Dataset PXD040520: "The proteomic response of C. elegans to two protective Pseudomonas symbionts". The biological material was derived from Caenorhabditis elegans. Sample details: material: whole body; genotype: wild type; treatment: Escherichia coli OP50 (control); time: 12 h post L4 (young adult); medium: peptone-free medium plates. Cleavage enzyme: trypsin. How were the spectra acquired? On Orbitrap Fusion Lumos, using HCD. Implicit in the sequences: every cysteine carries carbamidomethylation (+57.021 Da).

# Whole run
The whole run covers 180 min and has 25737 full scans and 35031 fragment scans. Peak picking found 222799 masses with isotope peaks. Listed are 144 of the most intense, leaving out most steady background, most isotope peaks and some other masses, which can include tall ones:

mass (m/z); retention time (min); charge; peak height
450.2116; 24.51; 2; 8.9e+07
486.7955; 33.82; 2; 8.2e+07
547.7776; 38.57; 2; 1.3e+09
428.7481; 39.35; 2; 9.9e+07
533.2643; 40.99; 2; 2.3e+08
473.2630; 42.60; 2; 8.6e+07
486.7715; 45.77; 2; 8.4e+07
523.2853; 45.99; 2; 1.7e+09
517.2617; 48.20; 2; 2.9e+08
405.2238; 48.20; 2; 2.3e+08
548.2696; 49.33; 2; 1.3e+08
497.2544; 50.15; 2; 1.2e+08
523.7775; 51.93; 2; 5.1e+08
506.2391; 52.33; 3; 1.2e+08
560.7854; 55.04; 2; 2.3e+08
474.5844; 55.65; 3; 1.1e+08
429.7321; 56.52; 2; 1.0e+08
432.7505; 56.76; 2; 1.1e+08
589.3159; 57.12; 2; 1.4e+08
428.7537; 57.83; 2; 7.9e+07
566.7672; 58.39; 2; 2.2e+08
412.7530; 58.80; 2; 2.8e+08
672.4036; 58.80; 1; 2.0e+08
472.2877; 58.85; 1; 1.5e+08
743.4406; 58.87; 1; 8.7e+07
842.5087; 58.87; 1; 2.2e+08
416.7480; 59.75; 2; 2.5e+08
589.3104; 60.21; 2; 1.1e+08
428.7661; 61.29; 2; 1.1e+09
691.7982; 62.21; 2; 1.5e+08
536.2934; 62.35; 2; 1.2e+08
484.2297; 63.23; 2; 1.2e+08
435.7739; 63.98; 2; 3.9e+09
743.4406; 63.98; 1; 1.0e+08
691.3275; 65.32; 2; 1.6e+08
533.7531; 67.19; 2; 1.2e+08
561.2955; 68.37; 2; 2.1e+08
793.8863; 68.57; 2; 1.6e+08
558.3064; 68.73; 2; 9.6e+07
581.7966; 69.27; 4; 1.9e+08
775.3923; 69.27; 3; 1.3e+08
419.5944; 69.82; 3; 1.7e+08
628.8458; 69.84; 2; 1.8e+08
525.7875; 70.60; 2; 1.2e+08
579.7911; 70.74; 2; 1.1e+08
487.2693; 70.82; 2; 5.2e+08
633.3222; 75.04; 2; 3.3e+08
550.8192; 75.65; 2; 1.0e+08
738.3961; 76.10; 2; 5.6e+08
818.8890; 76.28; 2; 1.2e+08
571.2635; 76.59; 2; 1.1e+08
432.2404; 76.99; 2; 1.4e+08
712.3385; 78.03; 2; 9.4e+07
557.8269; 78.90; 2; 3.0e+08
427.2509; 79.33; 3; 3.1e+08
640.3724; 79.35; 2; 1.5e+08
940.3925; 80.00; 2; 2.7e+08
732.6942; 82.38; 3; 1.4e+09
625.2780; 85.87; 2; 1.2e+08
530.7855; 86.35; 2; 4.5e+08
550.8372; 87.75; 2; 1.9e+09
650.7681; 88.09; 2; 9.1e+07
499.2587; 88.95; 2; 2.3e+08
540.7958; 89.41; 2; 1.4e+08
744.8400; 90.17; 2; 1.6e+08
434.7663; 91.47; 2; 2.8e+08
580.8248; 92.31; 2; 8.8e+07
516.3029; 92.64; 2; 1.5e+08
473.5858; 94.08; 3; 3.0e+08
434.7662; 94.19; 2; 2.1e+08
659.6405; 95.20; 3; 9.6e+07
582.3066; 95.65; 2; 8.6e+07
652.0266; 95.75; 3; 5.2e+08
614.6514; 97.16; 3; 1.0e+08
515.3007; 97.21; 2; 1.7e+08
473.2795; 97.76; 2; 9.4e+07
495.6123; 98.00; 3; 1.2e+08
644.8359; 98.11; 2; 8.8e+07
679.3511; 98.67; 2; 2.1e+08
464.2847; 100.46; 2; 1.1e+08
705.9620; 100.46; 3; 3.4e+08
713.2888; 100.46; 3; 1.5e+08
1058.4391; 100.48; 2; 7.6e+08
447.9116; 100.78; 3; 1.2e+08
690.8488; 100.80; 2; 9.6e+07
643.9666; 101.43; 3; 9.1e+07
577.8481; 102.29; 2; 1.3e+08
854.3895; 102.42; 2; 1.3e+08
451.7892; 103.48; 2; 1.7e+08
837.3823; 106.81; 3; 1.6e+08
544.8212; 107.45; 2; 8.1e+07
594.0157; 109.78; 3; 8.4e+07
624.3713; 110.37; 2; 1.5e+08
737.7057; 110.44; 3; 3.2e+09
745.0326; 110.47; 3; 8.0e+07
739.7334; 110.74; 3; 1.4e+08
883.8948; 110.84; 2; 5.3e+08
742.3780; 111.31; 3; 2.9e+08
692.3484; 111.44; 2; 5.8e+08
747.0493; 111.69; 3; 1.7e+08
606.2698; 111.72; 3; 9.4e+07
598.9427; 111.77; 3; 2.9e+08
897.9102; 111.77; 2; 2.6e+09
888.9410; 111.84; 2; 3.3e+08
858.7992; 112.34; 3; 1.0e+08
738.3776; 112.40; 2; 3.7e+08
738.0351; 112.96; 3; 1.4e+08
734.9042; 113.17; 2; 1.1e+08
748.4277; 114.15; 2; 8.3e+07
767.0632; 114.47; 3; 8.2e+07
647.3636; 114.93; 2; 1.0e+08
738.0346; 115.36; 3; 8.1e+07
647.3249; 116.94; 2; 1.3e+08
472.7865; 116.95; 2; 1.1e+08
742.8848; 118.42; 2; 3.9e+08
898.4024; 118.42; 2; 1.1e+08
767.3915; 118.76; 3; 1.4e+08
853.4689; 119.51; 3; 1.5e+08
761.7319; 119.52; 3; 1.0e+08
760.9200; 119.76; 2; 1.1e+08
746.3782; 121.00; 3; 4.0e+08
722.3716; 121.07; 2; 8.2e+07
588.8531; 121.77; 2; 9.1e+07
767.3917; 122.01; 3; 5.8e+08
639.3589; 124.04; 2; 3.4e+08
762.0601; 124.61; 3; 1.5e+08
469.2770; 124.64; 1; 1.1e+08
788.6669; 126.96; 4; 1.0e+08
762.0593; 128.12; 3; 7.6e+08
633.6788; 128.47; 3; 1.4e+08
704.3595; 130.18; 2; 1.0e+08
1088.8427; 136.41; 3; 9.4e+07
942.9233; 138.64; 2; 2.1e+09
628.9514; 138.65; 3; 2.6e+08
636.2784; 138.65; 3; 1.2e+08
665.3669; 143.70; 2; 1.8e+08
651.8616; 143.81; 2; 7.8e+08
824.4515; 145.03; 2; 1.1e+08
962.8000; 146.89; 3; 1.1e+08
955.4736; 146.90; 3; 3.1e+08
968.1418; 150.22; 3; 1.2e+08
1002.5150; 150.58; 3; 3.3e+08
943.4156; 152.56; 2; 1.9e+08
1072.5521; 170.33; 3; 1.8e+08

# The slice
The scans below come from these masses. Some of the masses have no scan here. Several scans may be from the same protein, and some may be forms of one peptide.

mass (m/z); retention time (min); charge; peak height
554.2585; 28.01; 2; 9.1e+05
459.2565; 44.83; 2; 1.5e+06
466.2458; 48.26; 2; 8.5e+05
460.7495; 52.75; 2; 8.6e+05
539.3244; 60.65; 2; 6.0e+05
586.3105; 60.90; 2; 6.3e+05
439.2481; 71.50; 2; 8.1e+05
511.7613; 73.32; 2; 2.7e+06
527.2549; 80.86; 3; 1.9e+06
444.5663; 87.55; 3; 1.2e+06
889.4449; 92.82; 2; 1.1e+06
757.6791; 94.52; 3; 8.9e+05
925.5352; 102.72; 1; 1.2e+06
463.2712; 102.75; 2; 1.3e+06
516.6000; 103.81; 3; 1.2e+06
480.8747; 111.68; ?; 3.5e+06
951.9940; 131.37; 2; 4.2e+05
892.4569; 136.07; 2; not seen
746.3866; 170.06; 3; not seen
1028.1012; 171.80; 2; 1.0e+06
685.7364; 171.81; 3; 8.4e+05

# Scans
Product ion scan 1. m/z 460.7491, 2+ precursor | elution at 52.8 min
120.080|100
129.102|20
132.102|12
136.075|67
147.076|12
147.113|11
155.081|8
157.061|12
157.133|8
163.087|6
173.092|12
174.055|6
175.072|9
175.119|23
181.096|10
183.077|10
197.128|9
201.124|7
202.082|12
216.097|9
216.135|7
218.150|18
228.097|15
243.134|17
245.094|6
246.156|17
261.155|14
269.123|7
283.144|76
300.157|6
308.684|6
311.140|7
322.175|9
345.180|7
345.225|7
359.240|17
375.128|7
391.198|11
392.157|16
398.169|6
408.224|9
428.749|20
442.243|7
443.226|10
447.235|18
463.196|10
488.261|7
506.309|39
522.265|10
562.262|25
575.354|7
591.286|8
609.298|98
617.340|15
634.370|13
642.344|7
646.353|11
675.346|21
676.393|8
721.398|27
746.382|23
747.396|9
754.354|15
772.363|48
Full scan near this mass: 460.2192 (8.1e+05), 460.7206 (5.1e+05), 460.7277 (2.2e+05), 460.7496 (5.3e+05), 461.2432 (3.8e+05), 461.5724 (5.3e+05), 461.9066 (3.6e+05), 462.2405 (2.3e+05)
Interpretation: unassigned

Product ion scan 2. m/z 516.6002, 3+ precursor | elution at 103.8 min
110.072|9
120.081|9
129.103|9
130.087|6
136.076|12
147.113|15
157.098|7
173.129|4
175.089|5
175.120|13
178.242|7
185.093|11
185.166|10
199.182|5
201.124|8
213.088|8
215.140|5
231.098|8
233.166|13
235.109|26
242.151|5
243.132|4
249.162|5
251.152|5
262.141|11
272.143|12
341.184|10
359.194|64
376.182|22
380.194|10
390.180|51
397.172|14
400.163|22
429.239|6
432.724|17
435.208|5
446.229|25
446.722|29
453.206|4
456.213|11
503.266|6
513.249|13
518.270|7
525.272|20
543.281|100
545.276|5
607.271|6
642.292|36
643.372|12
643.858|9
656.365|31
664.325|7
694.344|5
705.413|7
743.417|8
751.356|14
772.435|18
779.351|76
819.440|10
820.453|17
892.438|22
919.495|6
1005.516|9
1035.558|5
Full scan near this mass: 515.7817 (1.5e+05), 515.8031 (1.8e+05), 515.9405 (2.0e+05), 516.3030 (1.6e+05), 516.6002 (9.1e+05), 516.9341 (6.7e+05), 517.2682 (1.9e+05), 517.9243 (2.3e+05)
Interpretation: DFHIEHLLPSPDK
ID confidence: 99%
Protein: Alpha-carbonic anhydrase domain-containing protein (cah-4, Q21614)
Peak identities:
110.072 → H immonium
120.081 → F immonium
129.103 → y1-H2O
130.087 → y1-NH3
147.113 → y1
157.098 → PS-CO internal
185.093 → PS internal
213.088 → PD internal
235.109 → a2
251.152 → HI internal
262.141 → y2
272.143 → y5++
341.184 → y3-H2O
359.194 → y3
380.194 → HIE internal
390.180 → b6++
397.172 → PSPD internal
400.163 → b3
429.239 → y11+++
446.229 → y4
446.722 → b7++
503.266 → b8++
513.249 → b4
525.272 → y5-H2O
543.281 → y5
642.292 → b5
656.365 → y6
751.356 → a6
779.351 → b6
892.438 → b7
1005.516 → b8
1035.558 → y9

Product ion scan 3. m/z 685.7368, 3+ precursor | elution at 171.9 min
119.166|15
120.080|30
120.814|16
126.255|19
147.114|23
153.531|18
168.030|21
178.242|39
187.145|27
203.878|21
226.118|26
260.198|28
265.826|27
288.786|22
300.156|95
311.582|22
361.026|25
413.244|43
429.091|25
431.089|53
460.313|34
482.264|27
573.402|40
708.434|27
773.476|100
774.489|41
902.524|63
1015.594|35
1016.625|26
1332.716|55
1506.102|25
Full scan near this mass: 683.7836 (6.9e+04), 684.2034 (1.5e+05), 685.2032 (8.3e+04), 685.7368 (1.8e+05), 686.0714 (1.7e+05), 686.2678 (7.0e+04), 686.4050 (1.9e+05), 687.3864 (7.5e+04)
Interpretation: IDALLVTLSNLEAEISLLK
ID confidence: 99%
Protein: Intermediate filament protein ifa-1 (ifa-1, P90901)
Peak identities:
147.114 → y1
187.145 → y3++
260.198 → y2
300.156 → b3
413.244 → b4
460.313 → y4
573.402 → y5
708.434 → b7-H2O
773.476 → y7
902.524 → y8
1015.594 → y9

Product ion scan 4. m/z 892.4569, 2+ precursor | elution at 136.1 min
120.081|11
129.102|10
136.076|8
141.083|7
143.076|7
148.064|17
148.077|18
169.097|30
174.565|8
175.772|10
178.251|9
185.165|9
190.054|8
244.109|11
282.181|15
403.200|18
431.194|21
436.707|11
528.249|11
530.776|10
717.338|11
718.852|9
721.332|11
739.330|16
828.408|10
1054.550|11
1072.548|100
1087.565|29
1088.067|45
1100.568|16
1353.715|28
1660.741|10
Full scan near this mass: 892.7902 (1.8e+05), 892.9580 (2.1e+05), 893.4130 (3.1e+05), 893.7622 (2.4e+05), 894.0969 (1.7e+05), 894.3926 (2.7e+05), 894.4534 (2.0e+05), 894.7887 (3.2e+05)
Interpretation: none found

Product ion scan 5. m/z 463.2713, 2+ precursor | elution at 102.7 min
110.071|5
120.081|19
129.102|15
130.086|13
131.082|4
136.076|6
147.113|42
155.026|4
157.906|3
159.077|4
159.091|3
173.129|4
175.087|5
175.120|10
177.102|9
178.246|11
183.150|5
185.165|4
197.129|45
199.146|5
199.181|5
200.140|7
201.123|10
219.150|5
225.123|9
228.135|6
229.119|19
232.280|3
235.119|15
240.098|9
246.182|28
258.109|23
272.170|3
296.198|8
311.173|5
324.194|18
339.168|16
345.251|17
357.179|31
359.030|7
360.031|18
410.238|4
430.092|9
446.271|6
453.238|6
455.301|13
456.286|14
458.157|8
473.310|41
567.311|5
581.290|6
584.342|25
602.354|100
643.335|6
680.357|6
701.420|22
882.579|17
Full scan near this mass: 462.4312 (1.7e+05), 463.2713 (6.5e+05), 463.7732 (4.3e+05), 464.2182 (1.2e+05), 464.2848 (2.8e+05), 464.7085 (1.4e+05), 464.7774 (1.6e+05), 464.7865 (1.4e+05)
Interpretation: (pyro)-QLVEQVVK
ID confidence: 99%
Protein: Intermediate filament protein ifa-1 (ifa-1, P90901) (or a close relative)
Peak identities:
129.102 → y1-H2O
130.086 → y1-NH3
147.113 → y1
197.129 → a2
199.146 → VV internal
200.140 → QV-CO internal
201.123 → VE-CO internal
225.123 → b2
228.135 → QV internal
229.119 → VE internal
240.098 → EQ-H2O internal
246.182 → y2
258.109 → EQ internal
296.198 → a3
324.194 → b3
339.168 → VEQ-H2O internal
345.251 → y3
357.179 → VEQ internal
453.238 → b4
455.301 → y4-H2O
456.286 → y4-NH3
473.310 → y4
581.290 → b5
584.342 → y5-H2O
602.354 → y5
680.357 → b6
701.420 → y6

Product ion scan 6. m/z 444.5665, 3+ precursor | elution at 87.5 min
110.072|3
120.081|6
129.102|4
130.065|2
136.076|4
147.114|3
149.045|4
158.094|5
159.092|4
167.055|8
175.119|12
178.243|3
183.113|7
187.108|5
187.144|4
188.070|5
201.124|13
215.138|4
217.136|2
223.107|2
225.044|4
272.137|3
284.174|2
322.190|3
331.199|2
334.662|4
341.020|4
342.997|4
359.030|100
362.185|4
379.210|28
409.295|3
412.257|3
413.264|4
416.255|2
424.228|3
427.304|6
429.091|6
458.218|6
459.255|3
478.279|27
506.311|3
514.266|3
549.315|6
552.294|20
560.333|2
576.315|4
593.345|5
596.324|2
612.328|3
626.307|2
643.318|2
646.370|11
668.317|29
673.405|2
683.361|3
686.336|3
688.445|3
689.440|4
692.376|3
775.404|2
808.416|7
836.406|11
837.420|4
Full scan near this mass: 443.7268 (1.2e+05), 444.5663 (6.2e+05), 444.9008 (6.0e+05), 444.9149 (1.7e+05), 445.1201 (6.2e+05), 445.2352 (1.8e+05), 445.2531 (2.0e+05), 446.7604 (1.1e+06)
Interpretation: EVWRDPAVGFR
ID confidence: 99%
Protein: Thioredoxin domain-containing protein 17 (txdc-17, Q9BL27)
Peak identities:
120.081 → F immonium
158.094 → y1-NH3
159.092 → W immonium
175.119 → y1
201.124 → a2
272.137 → RD internal
322.190 → y2
334.662 → b5-H2O++
362.185 → y3-NH3
379.210 → y3
458.218 → WRD internal
459.255 → y8++
478.279 → y4
549.315 → y5
552.294 → y9++
646.370 → y6
668.317 → b5-H2O
686.336 → b5
836.406 → b7-H2O

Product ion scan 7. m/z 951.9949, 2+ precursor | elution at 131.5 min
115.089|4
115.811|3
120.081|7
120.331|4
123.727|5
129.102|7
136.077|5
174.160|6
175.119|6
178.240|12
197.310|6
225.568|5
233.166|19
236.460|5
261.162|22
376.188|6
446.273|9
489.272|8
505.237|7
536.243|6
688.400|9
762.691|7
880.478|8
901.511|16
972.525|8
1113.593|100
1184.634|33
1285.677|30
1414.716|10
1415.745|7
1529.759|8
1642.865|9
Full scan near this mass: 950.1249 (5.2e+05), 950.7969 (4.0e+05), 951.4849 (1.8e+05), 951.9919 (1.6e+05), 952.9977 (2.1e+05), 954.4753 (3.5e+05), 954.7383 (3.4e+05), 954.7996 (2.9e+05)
Interpretation: IFIDETAPDNVLEVTAR
ID confidence: 99%
Protein: E3 ubiquitin-protein ligase hecd-1 (hecd-1, V6CLA2)
Peak identities:
120.081 → F immonium
175.119 → y1
233.166 → a2
261.162 → b2
376.188 → FID internal
446.273 → y4
489.272 → b4
688.400 → y6
901.511 → y8
1113.593 → y10
1184.634 → y11
1285.677 → y12
1414.716 → y13
1529.759 → y14

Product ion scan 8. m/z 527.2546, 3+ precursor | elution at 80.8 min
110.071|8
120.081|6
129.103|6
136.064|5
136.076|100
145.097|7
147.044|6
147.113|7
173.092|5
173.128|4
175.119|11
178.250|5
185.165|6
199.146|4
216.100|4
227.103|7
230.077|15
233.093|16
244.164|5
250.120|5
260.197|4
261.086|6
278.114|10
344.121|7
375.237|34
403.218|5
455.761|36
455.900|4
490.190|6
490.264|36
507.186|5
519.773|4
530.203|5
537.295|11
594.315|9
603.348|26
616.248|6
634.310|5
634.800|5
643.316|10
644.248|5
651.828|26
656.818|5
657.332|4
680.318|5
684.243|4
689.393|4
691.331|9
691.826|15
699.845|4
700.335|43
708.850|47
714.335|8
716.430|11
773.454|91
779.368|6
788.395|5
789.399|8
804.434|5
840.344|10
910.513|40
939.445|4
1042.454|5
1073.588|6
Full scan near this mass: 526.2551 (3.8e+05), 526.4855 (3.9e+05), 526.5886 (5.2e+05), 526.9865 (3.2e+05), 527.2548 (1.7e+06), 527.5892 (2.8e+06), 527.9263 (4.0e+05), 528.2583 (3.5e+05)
Interpretation: YNDNYHGLIDTVR
ID confidence: 99%
Protein: Alpha-carbonic anhydrase domain-containing protein (cah-4, Q21614)
Peak identities:
110.071 → H immonium
136.076 → Y immonium
175.119 → y1
230.077 → ND internal
250.120 → a2
261.086 → b2-NH3
278.114 → b2
344.121 → NDN internal
375.237 → y3
455.761 → y8++
490.264 → y4
507.186 → b4
530.203 → DNYH internal
537.295 → y9++
594.315 → y10++
603.348 → y5
643.316 → y11-NH3++
651.828 → y11++
699.845 → y12-H2O++
700.335 → y12-NH3++
708.850 → y12++
716.430 → y6
773.454 → y7
910.513 → y8
1073.588 → y9

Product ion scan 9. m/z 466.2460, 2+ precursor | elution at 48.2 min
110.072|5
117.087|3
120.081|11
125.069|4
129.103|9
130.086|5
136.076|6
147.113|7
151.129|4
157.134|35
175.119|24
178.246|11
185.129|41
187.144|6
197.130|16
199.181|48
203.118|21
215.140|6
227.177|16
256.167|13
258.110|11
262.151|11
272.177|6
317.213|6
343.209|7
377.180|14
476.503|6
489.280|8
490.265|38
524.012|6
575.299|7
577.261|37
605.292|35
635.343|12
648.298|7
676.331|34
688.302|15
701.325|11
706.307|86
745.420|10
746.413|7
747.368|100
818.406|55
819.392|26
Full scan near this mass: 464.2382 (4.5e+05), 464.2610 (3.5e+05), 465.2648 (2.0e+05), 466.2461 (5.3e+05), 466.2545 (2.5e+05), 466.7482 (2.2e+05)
Interpretation: LAAADISDR
ID confidence: 99%
Protein: E3 ubiquitin-protein ligase hecd-1 (hecd-1, V6CLA2)
Peak identities:
157.134 → a2
175.119 → y1
185.129 → b2
256.167 → b3
258.110 → AAD internal
377.180 → y3
490.265 → y4
605.292 → y5
676.331 → y6
747.368 → y7
818.406 → y8

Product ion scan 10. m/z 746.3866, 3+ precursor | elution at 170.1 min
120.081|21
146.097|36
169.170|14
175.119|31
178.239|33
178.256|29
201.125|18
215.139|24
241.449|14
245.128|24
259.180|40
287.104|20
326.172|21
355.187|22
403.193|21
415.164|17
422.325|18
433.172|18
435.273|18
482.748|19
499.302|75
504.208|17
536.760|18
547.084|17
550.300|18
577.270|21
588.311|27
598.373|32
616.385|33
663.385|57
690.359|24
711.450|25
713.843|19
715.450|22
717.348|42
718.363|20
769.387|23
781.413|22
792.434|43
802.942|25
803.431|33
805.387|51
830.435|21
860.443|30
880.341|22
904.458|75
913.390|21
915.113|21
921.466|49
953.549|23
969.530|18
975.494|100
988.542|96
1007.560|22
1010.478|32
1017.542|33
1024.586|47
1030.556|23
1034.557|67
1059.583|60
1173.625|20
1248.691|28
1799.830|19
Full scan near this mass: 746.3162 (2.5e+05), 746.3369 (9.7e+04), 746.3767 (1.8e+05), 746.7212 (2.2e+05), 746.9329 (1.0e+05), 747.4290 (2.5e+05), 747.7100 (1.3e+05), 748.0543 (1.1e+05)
Interpretation: IDYQNQVQTLLEEIDFLR
ID confidence: 90%
Protein: Intermediate filament protein ifa-1 (ifa-1, P90901)
Peak identities:
120.081 → F immonium
175.119 → y1
201.125 → a2
435.273 → y3
550.300 → y4
663.385 → y5
792.434 → y6
921.466 → y7
1034.557 → y8
1248.691 → y10

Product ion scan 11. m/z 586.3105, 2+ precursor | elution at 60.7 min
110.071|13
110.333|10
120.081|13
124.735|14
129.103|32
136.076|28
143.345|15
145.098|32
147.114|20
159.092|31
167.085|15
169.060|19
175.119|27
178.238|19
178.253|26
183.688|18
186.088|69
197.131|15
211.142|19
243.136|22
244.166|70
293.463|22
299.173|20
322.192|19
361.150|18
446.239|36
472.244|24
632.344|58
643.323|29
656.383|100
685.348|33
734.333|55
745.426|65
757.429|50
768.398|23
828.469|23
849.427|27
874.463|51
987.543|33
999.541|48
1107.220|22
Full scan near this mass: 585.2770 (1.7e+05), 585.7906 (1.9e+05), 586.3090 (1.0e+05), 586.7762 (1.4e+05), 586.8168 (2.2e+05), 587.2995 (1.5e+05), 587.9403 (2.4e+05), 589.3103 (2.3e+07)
Interpretation: ATGNATPIAMPK
ID confidence: 99%
Protein: Alpha-carbonic anhydrase domain-containing protein (cah-4, Q21614)
Peak identities:
129.103 → y1-H2O
145.098 → a2
147.114 → y1
244.166 → y2
446.239 → y4
656.383 → y6
757.429 → y7
828.469 → y8
999.541 → y10

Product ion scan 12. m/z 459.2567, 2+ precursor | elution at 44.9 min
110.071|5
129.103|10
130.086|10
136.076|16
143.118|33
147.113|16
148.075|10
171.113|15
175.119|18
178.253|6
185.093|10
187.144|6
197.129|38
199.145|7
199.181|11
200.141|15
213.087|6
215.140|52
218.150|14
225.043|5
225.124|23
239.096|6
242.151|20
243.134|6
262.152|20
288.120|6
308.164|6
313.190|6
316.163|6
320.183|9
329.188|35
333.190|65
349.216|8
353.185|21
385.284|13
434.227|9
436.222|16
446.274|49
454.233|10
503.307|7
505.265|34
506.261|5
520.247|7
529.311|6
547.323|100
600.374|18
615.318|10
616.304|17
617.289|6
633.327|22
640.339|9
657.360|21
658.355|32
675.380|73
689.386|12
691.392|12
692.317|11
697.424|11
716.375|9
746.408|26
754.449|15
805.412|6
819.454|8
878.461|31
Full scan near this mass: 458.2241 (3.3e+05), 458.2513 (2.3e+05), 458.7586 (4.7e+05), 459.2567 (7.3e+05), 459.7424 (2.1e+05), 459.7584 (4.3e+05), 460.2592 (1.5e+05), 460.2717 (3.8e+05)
Interpretation: ELQTLASR
ID confidence: 99%
Protein: Intermediate filament protein ifa-1 (ifa-1, P90901)
Peak identities:
175.119 → y1
215.140 → a2
225.124 → b2-H2O
242.151 → LQ internal
243.134 → b2
262.152 → y2
316.163 → y3-NH3
329.188 → y6-H2O++
333.190 → y3
353.185 → b3-H2O
446.274 → y4
454.233 → b4-H2O
529.311 → y5-H2O
547.323 → y5
657.360 → y6-H2O
658.355 → y6-NH3
675.380 → y6

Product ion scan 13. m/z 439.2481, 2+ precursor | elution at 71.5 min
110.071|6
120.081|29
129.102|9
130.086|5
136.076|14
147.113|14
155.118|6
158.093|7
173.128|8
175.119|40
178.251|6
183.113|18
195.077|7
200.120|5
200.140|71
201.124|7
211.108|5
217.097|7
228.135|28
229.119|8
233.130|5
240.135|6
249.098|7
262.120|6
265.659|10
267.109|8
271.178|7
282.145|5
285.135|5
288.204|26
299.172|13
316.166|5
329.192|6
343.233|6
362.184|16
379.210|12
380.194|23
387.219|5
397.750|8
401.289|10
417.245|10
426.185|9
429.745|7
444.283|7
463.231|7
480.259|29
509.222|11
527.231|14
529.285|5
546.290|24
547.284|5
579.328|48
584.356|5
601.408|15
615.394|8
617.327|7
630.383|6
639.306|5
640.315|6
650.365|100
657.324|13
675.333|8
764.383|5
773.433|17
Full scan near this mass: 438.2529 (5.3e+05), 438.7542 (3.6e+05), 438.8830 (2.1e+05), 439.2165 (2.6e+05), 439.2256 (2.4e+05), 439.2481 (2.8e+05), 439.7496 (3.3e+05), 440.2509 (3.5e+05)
Interpretation: NLAVTGFR
ID confidence: 80%
Protein: SUMO-activating enzyme subunit uba-2 (uba-2, Q9NAN1), if the peptide is right
Peak identities:
120.081 → F immonium
158.093 → y1-NH3
173.128 → VT-CO internal
175.119 → y1
183.113 → VT-H2O internal
200.140 → a2
201.124 → VT internal
211.108 → b2-NH3
228.135 → b2
271.178 → a3
282.145 → b3-NH3
299.172 → b3
362.184 → y3-NH3
379.210 → y3
463.231 → y4-NH3
480.259 → y4
579.328 → y5
650.365 → y6

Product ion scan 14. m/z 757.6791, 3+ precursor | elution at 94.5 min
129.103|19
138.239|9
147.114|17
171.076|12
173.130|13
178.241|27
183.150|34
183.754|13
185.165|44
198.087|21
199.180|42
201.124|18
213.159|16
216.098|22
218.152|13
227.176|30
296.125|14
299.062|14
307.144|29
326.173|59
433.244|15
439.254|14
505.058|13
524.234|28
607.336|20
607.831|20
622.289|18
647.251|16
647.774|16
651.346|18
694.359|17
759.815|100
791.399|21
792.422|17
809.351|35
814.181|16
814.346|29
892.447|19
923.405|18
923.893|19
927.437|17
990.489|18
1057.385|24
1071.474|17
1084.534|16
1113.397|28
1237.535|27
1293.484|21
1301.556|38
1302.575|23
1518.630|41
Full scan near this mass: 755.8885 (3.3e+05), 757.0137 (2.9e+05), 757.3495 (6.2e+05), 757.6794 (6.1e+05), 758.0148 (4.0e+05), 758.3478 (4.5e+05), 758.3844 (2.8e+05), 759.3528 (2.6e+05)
Interpretation: QSPIDIVPQHVCCDTDVCK
ID confidence: 99%
Protein: Alpha-carbonic anhydrase domain-containing protein (cah-4, Q21614)
Peak identities:
129.103 → y1-H2O
147.114 → y1
198.087 → b2-H2O
216.098 → b2
296.125 → b3-NH3
307.144 → y2
326.173 → PID internal
439.254 → PIDI internal
524.234 → b5-NH3
607.831 → b11++
622.289 → y5
647.251 → y10++
759.815 → y12++
809.351 → y13++
923.405 → y15++
1057.385 → y8
1293.484 → y10
1518.630 → y12

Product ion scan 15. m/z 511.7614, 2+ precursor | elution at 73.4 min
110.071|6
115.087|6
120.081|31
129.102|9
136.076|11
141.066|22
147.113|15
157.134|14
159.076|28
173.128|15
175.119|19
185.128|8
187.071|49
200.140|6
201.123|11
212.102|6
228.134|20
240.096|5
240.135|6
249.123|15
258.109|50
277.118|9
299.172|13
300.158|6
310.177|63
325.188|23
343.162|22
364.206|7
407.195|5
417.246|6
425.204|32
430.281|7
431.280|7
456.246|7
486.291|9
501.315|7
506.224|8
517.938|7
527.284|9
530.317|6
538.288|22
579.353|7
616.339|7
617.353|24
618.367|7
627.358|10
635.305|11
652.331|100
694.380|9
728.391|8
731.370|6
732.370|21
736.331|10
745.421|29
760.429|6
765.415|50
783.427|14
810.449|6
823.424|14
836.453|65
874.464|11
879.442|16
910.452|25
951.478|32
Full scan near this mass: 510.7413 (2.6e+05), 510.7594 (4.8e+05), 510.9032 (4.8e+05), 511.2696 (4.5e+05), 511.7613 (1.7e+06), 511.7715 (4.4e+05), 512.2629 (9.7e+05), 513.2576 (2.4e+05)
Interpretation: ADALNIDYK
ID confidence: 99%
Protein: Alpha-carbonic anhydrase domain-containing protein (cah-4, Q21614)
Peak identities:
129.102 → y1-H2O
136.076 → Y immonium
147.113 → y1
157.134 → AL-CO internal
159.076 → a2
185.128 → AL internal
187.071 → b2
200.140 → LN-CO internal
228.134 → LN internal
240.096 → b3-H2O
258.109 → b3
299.172 → ALN internal
300.158 → DAL internal
310.177 → y2
343.162 → NID internal
407.195 → y3-H2O
425.204 → y3
456.246 → LNID internal
506.224 → NIDY internal
538.288 → y4
635.305 → y5-NH3
652.331 → y5
765.415 → y6
836.453 → y7
951.478 → y8

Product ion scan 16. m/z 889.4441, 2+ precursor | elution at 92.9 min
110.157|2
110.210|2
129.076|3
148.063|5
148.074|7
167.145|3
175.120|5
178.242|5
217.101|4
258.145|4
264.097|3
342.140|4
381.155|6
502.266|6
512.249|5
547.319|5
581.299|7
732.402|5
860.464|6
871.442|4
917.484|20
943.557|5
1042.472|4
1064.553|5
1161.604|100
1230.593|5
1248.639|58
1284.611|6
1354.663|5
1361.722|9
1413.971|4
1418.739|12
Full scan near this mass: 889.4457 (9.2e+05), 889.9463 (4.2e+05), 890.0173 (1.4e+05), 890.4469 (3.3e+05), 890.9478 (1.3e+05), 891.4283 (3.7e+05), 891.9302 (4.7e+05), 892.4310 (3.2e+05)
Interpretation: SGAGSGLSPFGQNAASTIR
ID confidence: 99%
Protein: Intermediate filament protein ifa-1 (ifa-1, P90901)
Peak identities:
175.120 → y1
258.145 → SGL internal
342.140 → b5-H2O
512.249 → b7-H2O
547.319 → y5
732.402 → y7
860.464 → y8
917.484 → y9
1064.553 → y10
1161.604 → y11
1248.639 → y12
1284.611 → b15-H2O
1361.722 → y13
1418.739 → y14

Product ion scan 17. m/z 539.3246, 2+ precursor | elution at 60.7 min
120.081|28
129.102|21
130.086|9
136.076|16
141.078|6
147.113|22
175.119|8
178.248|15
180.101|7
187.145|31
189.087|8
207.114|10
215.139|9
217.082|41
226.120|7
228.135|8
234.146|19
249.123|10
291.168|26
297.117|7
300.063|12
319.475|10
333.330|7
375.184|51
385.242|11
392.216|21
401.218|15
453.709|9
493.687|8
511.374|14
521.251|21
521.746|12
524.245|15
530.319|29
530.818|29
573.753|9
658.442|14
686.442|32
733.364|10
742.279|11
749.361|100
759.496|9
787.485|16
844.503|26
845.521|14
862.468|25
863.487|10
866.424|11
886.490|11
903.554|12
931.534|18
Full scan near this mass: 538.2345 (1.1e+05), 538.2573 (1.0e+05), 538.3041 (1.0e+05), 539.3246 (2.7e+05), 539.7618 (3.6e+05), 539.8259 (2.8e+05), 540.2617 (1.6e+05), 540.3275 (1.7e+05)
Interpretation: RVVALFTGSK
ID confidence: 90%
Protein: Thioredoxin domain-containing protein 17 (txdc-17, Q9BL27)
Peak identities:
120.081 → F immonium
129.102 → y1-H2O
130.086 → y1-NH3
147.113 → y1
234.146 → y2
291.168 → y3
375.184 → y4-NH3
385.242 → b7-H2O++
392.216 → y4
530.319 → precursor-H2O++
530.818 → precursor-NH3++
658.442 → a6
686.442 → b6
759.496 → a7
787.485 → b7
844.503 → b8
931.534 → b9

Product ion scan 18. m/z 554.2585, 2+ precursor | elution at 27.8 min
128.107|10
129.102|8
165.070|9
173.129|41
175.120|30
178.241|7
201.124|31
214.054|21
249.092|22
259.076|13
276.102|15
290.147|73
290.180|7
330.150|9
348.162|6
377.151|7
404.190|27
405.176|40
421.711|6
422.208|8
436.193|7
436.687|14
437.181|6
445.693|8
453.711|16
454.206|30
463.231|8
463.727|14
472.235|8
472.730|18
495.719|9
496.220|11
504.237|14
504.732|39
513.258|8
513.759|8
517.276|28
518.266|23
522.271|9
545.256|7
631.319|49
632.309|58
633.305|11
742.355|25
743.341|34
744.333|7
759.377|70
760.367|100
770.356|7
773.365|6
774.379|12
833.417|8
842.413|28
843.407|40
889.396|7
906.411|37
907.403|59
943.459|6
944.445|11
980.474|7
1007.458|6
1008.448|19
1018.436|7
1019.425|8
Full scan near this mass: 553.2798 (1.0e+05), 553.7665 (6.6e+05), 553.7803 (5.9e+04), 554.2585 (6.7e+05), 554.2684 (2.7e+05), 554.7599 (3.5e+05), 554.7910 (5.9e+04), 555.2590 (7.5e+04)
Interpretation: KEMSDLNDR
ID confidence: 98%
Protein: Intermediate filament protein ifa-1 (ifa-1, P90901)
Peak identities:
175.120 → y1
290.147 → y2
404.190 → y3
517.276 → y4
545.256 → precursor-H2O++
632.309 → y5

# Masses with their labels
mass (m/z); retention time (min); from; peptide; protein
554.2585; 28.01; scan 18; KEMSDLNDR; ifa-1
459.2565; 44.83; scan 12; ELQTLASR; ifa-1
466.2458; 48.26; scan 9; LAAADISDR; hecd-1
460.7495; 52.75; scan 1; unlabelled; -
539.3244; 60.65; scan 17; RVVALFTGSK; txdc-17
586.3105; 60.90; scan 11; ATGNATPIAMPK; cah-4
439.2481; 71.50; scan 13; NLAVTGFR (uncertain); uba-2, if the peptide is right
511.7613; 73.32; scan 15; ADALNIDYK; cah-4
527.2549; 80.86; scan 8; YNDNYHGLIDTVR; cah-4
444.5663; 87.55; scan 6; EVWRDPAVGFR; txdc-17
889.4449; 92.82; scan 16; SGAGSGLSPFGQNAASTIR; ifa-1
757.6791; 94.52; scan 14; QSPIDIVPQHVCCDTDVCK; cah-4
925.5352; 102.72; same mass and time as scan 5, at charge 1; (pyro)-QLVEQVVK; ifa-1 (or a close relative)
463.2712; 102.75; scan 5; (pyro)-QLVEQVVK; ifa-1 (or a close relative)
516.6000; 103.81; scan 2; DFHIEHLLPSPDK; cah-4
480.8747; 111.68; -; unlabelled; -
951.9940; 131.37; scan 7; IFIDETAPDNVLEVTAR; hecd-1
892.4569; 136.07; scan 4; unlabelled; -
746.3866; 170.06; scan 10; IDYQNQVQTLLEEIDFLR; ifa-1
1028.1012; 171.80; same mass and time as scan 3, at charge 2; IDALLVTLSNLEAEISLLK; ifa-1
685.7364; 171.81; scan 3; IDALLVTLSNLEAEISLLK; ifa-1

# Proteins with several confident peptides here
- Scans 2, 8, 11, 14 and 15: 5 peptides of Alpha-carbonic anhydrase domain-containing protein (cah-4, Q21614). These scans cover residues 52-79, 179-191 and 193-217 of its 280 residues.
- Scans 3, 5, 10, 12, 16 and 18: 6 peptides of Intermediate filament protein ifa-1 (ifa-1, P90901). These scans cover residues 45-63, 71-79, 172-190, 229-246, 255-262 and 426-433 of its 575 residues. 1 of the peptides could also come from a close relative.
- Scans 6 and 17: 2 peptides of Thioredoxin domain-containing protein 17 (txdc-17, Q9BL27). These scans cover residues 27-36 and 80-90 of its 132 residues.
- Scans 7 and 9: 2 peptides of E3 ubiquitin-protein ligase hecd-1 (hecd-1, V6CLA2). These scans cover residues 60-76 and 106-114 of its 2648 residues.